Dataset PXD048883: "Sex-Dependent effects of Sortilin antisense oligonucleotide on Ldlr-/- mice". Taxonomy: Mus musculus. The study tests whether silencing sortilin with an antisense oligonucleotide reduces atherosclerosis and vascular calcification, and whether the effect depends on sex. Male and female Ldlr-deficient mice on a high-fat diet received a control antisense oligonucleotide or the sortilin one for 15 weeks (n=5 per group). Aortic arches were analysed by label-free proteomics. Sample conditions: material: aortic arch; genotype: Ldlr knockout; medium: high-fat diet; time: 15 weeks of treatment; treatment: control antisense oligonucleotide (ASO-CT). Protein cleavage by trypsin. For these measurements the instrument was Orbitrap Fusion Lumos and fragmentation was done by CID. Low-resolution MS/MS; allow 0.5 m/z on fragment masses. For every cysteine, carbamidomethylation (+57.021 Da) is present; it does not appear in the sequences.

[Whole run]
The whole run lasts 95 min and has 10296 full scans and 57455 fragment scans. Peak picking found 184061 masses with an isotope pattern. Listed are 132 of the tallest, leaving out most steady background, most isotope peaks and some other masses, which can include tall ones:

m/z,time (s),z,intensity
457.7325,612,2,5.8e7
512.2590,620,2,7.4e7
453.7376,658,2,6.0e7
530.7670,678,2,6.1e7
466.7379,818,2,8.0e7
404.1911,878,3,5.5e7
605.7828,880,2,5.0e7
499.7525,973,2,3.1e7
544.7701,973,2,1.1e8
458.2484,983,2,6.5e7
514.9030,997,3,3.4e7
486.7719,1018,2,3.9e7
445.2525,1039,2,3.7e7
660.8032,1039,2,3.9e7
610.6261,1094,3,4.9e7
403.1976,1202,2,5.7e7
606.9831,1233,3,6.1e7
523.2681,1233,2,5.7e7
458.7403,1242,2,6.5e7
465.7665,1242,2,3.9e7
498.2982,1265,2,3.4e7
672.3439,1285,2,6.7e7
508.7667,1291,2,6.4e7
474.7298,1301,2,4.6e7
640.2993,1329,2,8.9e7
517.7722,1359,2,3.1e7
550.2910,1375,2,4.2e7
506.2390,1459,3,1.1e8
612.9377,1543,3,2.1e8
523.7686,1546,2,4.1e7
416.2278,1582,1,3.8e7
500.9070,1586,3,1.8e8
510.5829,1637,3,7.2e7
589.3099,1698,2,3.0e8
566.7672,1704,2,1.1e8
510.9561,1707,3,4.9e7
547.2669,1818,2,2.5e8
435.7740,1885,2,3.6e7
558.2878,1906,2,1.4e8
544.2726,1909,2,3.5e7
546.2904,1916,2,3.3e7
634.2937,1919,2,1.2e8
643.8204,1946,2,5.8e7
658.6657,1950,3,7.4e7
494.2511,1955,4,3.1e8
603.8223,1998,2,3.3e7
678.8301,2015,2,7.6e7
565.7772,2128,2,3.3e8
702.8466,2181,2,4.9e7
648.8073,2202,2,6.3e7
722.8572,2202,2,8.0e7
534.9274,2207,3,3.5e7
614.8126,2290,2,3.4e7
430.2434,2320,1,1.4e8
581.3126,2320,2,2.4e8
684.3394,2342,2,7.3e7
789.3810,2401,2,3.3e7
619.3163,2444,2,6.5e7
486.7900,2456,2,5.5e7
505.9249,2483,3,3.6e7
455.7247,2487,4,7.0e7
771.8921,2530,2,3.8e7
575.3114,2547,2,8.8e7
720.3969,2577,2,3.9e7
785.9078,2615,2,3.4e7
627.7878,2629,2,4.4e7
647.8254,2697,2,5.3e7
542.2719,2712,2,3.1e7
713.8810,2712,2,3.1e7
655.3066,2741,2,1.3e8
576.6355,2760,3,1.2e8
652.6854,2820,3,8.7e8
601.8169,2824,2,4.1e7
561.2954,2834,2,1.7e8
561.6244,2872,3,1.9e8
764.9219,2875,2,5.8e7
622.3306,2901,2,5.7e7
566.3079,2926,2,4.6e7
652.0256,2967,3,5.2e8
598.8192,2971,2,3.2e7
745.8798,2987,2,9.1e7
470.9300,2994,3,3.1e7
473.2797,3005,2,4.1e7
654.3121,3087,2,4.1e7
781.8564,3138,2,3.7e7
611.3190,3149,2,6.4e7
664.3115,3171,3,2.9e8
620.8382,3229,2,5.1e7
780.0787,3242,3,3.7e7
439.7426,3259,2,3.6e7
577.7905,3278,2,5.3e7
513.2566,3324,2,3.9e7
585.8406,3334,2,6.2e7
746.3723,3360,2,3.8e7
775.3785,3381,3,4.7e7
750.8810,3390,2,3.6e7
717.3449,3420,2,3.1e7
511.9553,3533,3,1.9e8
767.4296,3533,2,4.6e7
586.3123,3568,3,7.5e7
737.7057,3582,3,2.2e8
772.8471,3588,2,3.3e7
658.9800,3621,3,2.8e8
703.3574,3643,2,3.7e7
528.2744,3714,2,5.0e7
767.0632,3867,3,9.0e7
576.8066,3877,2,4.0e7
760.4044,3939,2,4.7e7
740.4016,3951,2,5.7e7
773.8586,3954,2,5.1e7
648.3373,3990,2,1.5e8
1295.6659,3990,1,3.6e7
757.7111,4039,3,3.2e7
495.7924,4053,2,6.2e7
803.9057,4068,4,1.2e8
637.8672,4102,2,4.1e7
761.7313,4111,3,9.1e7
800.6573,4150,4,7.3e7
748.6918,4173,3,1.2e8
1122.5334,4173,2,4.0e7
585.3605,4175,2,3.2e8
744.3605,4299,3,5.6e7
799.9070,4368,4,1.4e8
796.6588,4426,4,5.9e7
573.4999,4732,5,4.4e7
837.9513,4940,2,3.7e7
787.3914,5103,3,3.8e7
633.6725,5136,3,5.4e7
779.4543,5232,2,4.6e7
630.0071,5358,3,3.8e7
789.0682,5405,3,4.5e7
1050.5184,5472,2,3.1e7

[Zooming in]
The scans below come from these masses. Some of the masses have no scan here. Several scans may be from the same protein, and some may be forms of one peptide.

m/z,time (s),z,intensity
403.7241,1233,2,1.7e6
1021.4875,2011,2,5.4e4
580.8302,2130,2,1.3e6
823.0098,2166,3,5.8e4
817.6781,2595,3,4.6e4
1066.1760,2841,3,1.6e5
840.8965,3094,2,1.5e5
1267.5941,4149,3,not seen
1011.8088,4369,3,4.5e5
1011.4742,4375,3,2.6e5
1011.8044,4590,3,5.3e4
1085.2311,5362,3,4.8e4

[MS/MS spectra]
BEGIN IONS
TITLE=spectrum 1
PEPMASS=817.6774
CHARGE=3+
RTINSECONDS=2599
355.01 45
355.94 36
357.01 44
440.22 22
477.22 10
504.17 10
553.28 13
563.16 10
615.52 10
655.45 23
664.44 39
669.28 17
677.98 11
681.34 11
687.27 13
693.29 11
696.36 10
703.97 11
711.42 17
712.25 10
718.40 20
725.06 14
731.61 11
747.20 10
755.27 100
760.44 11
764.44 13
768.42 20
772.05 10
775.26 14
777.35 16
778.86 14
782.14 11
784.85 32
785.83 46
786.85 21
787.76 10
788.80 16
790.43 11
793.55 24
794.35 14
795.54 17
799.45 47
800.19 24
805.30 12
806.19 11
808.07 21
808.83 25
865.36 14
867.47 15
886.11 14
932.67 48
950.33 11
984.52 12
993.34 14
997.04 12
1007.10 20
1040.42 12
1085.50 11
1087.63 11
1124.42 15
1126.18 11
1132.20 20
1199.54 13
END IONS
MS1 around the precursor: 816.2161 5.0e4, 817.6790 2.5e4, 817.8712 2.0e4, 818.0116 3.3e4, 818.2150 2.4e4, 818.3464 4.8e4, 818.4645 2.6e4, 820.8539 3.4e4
Possible sequences:
1) MQAQMQM(+15.99)QMQGGDSDSGALGQHV | moderate, 80%
2) MQAQM(+15.99)QMQMQGGDSDSGALGQHV | very low, 10%
Ion assignments (top candidate): {"y4": 440.22, "y5": 553.28, "b11++ or y14-H2O++": 655.45, "y14++": 664.44, "y7": 681.34, "b6": 718.40, "y8": 768.42, "b14++": 784.85, "b7": 865.36, "y17++": 867.47, "b16++": 886.11, "b8": 993.34, "y19++": 997.04, "y11": 1085.50, "b9": 1124.42, "y13": 1199.54}

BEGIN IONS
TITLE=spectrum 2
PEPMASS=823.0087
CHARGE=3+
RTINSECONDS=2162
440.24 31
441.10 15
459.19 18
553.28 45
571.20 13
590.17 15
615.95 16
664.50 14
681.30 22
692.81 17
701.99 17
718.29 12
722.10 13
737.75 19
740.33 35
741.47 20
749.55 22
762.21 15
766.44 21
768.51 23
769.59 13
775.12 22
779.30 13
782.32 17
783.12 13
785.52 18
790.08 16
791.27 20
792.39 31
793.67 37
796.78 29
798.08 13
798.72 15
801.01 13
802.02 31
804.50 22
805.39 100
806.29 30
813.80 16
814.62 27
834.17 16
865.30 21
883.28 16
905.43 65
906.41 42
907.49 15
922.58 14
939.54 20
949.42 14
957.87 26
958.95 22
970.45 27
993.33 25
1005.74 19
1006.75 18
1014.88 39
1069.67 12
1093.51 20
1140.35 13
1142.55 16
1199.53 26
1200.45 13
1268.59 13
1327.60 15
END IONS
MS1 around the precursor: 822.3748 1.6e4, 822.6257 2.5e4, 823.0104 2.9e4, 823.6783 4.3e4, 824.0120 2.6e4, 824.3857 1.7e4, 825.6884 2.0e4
Possible sequences:
1) MQAQMQM(+15.99)QM(+15.99)QGGDSDSGALGQHV | high, 85%
2) MQAQM(+15.99)QMQM(+15.99)QGGDSDSGALGQHV | very low, 5%
Ion assignments (top candidate): {"y4": 440.24, "b4": 459.19, "y5": 553.28, "b5": 590.17, "y14++": 664.50, "y7": 681.30, "b6": 718.29, "y15++": 737.75, "b13-H2O++": 740.33, "b13++": 749.55, "y8": 768.51, "y8 iso1": 769.59, "y16++": 802.02, "b7": 865.30, "y9": 883.28, "b17++": 922.58, "y18++": 939.54, "b18++": 957.87, "y10": 970.45, "b8": 993.33, "b19++": 1014.88, "b9": 1140.35, "y12": 1142.55, "y13": 1199.53, "y13 iso1": 1200.45, "b10": 1268.59, "y14": 1327.60}

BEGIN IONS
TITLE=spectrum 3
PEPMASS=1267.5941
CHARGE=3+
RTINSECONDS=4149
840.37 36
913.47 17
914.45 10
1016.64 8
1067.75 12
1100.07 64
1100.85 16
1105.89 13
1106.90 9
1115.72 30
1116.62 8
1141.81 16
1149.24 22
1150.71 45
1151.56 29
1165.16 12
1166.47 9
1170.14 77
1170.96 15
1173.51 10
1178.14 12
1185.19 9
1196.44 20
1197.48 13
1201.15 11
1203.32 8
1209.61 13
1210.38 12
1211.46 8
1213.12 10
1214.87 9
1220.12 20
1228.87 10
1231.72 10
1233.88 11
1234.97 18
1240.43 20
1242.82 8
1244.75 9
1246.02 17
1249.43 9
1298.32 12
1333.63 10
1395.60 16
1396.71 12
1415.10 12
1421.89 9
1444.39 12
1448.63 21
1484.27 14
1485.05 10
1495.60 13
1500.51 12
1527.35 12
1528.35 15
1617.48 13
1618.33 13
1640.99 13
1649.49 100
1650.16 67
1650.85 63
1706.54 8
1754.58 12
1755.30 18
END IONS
Possible sequences:
1) YEPIPFSASM(+15.99)NESTPTGITDHIAQGPEPNLEESPK isolated at M+1 | low, 40%
2) YEPIPFSASM(+15.99)N(+0.98)ESTPTGITDHIAQGPEPNLEESPK | very low, 25%
3) YEPIPFSASM(+15.99)NESTPTGITDHIAQGPEPN(+0.98)LEESPK | very low, 10%
4) YEPIPFSASM(+15.99)NESTPTGITDHIAQ(+0.98)GPEPNLEESPK | very low, 5%
Ion assignments (top candidate): {"y8 or b17++": 913.47, "y19++": 1016.64, "y31+++": 1100.07, "y21++": 1115.72, "y22++": 1166.47, "y33+++": 1170.14, "y11": 1196.44, "y11 iso1": 1197.48, "b22++": 1203.32, "y23++": 1209.61, "y34+++": 1213.12, "y13": 1395.60, "y13 iso1": 1396.71, "b27++": 1444.39, "y27++": 1448.63, "y29++": 1527.35, "y31++": 1649.49, "y33++": 1754.58}

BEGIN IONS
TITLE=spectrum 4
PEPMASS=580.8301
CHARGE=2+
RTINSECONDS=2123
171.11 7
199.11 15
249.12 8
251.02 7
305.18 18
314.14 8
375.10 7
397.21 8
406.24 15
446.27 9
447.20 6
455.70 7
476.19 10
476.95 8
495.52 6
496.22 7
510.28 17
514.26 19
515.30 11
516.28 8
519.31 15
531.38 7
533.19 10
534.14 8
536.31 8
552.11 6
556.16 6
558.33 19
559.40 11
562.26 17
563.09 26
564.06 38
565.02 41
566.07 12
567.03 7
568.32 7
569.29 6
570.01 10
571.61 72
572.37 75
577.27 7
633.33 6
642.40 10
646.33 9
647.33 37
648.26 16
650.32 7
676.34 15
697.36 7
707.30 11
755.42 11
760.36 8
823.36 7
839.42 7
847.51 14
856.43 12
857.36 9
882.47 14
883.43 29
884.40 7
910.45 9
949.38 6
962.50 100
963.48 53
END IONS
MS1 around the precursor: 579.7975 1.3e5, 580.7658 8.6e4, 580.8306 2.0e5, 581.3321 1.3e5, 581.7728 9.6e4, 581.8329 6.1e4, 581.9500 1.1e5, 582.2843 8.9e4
Possible sequences:
1) VVDSLQLTGTK | high, 90%
Ion assignments: {"a2": 171.11, "b2": 199.11, "y3": 305.18, "b3": 314.14, "y4": 406.24, "b5-H2O": 496.22, "b5": 514.26, "y5": 519.31, "y10++": 531.38, "precursor-H2O++": 571.61, "b6": 642.40, "y6": 647.33, "y6 iso1": 648.26, "b7": 755.42, "y7": 760.36, "b8-NH3": 839.42, "y8": 847.51, "b8": 856.43, "y9": 962.50, "y9 iso1": 963.48}

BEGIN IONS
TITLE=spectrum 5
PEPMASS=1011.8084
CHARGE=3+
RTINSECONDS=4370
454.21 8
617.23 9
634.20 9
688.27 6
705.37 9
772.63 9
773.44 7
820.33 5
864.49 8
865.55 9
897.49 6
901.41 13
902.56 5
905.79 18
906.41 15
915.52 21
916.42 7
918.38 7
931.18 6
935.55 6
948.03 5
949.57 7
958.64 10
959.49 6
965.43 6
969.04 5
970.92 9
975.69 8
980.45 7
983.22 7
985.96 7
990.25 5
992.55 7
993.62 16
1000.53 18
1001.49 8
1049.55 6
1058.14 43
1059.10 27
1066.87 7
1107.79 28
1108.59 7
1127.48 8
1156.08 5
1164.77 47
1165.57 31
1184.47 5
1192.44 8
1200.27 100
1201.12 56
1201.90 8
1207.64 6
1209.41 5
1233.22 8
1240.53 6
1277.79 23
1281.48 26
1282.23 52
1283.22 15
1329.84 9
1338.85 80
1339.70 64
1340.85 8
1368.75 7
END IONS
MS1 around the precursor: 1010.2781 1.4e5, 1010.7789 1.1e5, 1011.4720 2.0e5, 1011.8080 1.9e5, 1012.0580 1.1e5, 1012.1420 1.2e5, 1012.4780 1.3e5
Possible sequences:
1) GADINYANVDGLTALHQACIDDNVDMVK isolated at M+1 | high, 85%
Ion assignments: {"b5-NH3": 454.21, "b6-NH3": 617.23, "b6": 634.20, "y6 or b7": 705.37, "b9-NH3": 901.41, "b9-NH3 iso1": 902.56, "y16-H2O++": 906.41, "y16++": 915.52, "y8": 935.55, "y18++": 1000.53, "y19++": 1058.14, "y20++": 1107.79, "y21++ or b22++": 1164.77, "y22++": 1200.27, "y23++": 1281.48, "y24-H2O++": 1329.84, "y24++": 1338.85}

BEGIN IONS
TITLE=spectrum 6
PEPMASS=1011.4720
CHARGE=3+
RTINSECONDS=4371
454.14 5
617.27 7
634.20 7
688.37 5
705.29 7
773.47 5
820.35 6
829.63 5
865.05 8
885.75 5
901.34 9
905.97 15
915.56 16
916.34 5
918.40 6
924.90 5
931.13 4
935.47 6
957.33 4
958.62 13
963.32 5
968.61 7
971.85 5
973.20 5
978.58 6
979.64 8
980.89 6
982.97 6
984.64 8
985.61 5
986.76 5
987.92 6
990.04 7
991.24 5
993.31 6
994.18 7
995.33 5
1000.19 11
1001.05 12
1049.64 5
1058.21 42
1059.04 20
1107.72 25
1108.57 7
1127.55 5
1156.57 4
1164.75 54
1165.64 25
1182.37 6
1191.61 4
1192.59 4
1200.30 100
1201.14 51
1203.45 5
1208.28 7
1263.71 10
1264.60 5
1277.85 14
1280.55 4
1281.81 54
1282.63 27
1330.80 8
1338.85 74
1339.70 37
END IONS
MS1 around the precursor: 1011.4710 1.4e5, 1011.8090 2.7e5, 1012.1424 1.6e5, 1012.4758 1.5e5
Possible sequences:
1) GADINYANVDGLTALHQACIDDNVDMVK | very high, 99%
Ion assignments: {"b6-NH3": 617.27, "b6": 634.20, "y7": 820.35, "y14++": 829.63, "y15++": 865.05, "b9-NH3": 901.34, "y16++": 915.56, "y8": 935.47, "y18++": 1000.19, "y19++": 1058.21, "y20++": 1107.72, "y21++ or b22++": 1164.75, "y22++": 1200.30, "b12": 1203.45, "y23++": 1281.81, "y24++": 1338.85}

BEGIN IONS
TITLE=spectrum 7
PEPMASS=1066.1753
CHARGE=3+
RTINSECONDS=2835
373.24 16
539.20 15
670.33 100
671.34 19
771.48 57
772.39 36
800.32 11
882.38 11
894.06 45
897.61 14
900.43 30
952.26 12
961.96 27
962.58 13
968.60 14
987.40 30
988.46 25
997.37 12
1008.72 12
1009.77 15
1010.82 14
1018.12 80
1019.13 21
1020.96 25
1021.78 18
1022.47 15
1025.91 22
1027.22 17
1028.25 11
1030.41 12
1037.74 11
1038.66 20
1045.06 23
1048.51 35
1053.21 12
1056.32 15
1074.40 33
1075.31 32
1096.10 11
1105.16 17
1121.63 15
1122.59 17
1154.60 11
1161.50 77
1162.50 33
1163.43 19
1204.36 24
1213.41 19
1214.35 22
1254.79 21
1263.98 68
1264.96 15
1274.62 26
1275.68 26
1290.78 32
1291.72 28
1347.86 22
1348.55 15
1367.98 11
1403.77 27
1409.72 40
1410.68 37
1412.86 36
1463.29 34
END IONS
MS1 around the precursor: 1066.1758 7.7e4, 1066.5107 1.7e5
Possible sequences:
1) VSWENPSPEKPSAPESAQLSSSETPEATPR isolated at M+1 | moderate, 70%
2) VSWENPSPEKPSAPESAQ(+0.98)LSSSETPEATPR | very low, 15%
Ion assignments (top candidate): {"y3": 373.24, "y6": 670.33, "y6 iso1": 671.34, "y7": 771.48, "y7 iso1": 772.39, "b7": 800.32, "y8-H2O": 882.38, "y17++": 894.06, "b17++": 897.61, "y8": 900.43, "y9": 987.40, "b19++": 1018.12, "y10": 1074.40, "b21-H2O++": 1096.10, "b21++": 1105.16, "b10": 1154.60, "y11": 1161.50, "y11 iso1": 1162.50, "b24-H2O++": 1254.79, "b24++": 1263.98, "y12": 1274.62, "y12 iso1": 1275.68, "y25++": 1290.78, "y26++": 1347.86, "b13": 1409.72, "b13 iso1": 1410.68}

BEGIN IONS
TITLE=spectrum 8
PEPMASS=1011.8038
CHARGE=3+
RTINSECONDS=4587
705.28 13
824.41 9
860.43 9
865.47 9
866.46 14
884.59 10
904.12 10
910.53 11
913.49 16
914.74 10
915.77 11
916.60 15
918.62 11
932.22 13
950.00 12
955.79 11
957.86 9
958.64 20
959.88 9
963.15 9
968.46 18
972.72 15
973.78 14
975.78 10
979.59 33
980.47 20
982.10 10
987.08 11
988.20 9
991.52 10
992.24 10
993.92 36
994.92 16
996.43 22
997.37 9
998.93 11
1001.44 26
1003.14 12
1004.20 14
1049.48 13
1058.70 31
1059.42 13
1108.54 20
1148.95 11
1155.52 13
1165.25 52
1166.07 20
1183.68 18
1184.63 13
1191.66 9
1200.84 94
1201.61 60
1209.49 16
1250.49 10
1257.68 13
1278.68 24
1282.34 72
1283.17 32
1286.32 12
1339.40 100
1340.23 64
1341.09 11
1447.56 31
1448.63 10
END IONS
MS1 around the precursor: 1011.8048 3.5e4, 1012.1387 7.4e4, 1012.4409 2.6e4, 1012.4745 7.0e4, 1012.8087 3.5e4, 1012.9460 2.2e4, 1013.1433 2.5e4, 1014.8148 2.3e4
Possible sequences:
1) GADINYANVDGLTALHQACIDDN(+0.98)VDMVK | moderate, 75%
Ion assignments: {"b7": 705.28, "y15++": 865.47, "y17++": 972.72, "y9 or b20++": 1049.48, "y19++": 1058.70, "y21++": 1165.25, "y22++": 1200.84, "y10": 1209.49, "y23++": 1282.34, "y24++": 1339.40}

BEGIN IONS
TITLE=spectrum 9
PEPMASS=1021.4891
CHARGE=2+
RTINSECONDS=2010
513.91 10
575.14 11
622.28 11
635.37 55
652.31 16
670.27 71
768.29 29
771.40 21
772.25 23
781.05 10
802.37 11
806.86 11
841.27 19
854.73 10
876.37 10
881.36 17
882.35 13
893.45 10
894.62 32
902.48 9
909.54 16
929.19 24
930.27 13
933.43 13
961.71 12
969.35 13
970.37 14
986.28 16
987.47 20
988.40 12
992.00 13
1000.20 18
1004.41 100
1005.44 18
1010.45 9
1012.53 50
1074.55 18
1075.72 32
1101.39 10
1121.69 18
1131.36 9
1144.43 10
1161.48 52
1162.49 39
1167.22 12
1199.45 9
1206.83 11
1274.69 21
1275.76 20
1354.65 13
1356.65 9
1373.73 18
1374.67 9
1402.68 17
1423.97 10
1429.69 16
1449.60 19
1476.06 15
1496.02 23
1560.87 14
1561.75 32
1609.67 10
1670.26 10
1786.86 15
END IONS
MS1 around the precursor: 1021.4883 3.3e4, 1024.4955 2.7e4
Possible sequences:
1) PSAPESAQLSSSETPEATPR | very high, 99%
Ion assignments: {"b7-H2O": 622.28, "y6-H2O": 652.31, "y6": 670.27, "b8": 768.29, "y7": 771.40, "y15++": 781.05, "b9": 881.36, "y9": 987.47, "y9 iso1": 988.40, "precursor-H2O++": 1012.53, "y10": 1074.55, "y11": 1161.48, "y11 iso1": 1162.49, "y12": 1274.69, "y12 iso1": 1275.76, "b14-H2O": 1354.65, "y13": 1402.68, "y15": 1560.87, "y17": 1786.86}

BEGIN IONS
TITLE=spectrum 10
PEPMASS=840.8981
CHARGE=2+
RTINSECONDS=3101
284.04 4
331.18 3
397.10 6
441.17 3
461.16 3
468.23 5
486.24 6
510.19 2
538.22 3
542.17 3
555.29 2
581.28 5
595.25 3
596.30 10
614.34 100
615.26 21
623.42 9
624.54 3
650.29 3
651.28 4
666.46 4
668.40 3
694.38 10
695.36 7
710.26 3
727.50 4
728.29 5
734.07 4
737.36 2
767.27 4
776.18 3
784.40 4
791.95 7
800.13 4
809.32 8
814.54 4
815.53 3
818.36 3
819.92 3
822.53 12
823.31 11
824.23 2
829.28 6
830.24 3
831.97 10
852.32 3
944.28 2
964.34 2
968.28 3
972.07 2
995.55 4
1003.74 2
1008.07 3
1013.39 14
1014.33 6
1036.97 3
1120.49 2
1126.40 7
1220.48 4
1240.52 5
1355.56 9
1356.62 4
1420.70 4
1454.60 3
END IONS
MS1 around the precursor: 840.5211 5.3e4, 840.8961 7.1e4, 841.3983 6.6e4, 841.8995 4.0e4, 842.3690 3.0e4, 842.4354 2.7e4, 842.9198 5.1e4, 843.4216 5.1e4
Possible sequences: not identified

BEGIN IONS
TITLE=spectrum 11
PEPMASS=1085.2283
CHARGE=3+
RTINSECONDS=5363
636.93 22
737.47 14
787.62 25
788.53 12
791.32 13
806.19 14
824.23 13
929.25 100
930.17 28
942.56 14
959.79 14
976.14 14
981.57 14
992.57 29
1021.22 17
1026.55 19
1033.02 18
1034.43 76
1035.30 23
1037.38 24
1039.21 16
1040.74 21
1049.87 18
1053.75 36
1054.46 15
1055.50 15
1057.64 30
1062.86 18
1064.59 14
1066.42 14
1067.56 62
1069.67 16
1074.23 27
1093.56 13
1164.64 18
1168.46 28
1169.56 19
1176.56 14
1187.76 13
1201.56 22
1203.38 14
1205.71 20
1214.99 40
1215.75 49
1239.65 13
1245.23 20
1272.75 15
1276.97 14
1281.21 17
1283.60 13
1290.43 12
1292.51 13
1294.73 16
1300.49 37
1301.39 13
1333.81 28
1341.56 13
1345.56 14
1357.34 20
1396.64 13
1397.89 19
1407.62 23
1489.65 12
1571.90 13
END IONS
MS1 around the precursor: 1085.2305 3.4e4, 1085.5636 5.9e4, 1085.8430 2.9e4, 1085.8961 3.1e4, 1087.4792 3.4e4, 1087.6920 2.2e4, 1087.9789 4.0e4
Possible sequences:
1) EM(+15.99)YTLGITNFPIPGEPGFPLNAIYAKPASK isolated at M+1 | high, 90%
Ion assignments: {"y15++": 787.62, "b7": 824.23, "y18++": 929.25, "y20++": 1034.43, "y22++": 1164.64, "b10-H2O": 1168.46, "b10-H2O iso1": 1169.56, "y23++": 1214.99, "b23++": 1245.23, "y12": 1272.75, "b11": 1283.60, "y25++": 1300.49, "b12": 1396.64, "y27++": 1407.62}

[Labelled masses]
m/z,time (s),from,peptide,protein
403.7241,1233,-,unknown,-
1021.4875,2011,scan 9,PSAPESAQLSSSETPEATPR,Plekho2
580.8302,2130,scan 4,VVDSLQLTGTK,-
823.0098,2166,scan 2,MQAQMQM(+15.99)QM(+15.99)QGGDSDSGALGQHV (site uncertain),Septin2
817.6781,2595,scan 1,MQAQMQM(+15.99)QMQGGDSDSGALGQHV (site uncertain),Septin2
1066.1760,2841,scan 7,VSWENPSPEKPSAPESAQLSSSETPEATPR isolated at M+1 (uncertain),Plekho2
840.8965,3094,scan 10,unknown,-
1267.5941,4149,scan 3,YEPIPFSASM(+15.99)NESTPTGITDHIAQGPEPNLEESPK isolated at M+1 (modification uncertain),Ociad1
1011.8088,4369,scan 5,GADINYANVDGLTALHQACIDDNVDMVK isolated at M+1,Ppp1r12a
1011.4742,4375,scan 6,GADINYANVDGLTALHQACIDDNVDMVK,Ppp1r12a
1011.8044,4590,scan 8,GADINYANVDGLTALHQACIDDN(+0.98)VDMVK (uncertain),"Ppp1r12a, if the peptide is right"
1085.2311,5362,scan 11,EM(+15.99)YTLGITNFPIPGEPGFPLNAIYAKPASK isolated at M+1,Arpc3

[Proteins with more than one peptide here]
- Scans 7 and 9: 2 peptides of Pleckstrin homology domain-containing family O member 2 (Plekho2, Q8K124). These scans cover residues 273-302 of its 495 residues.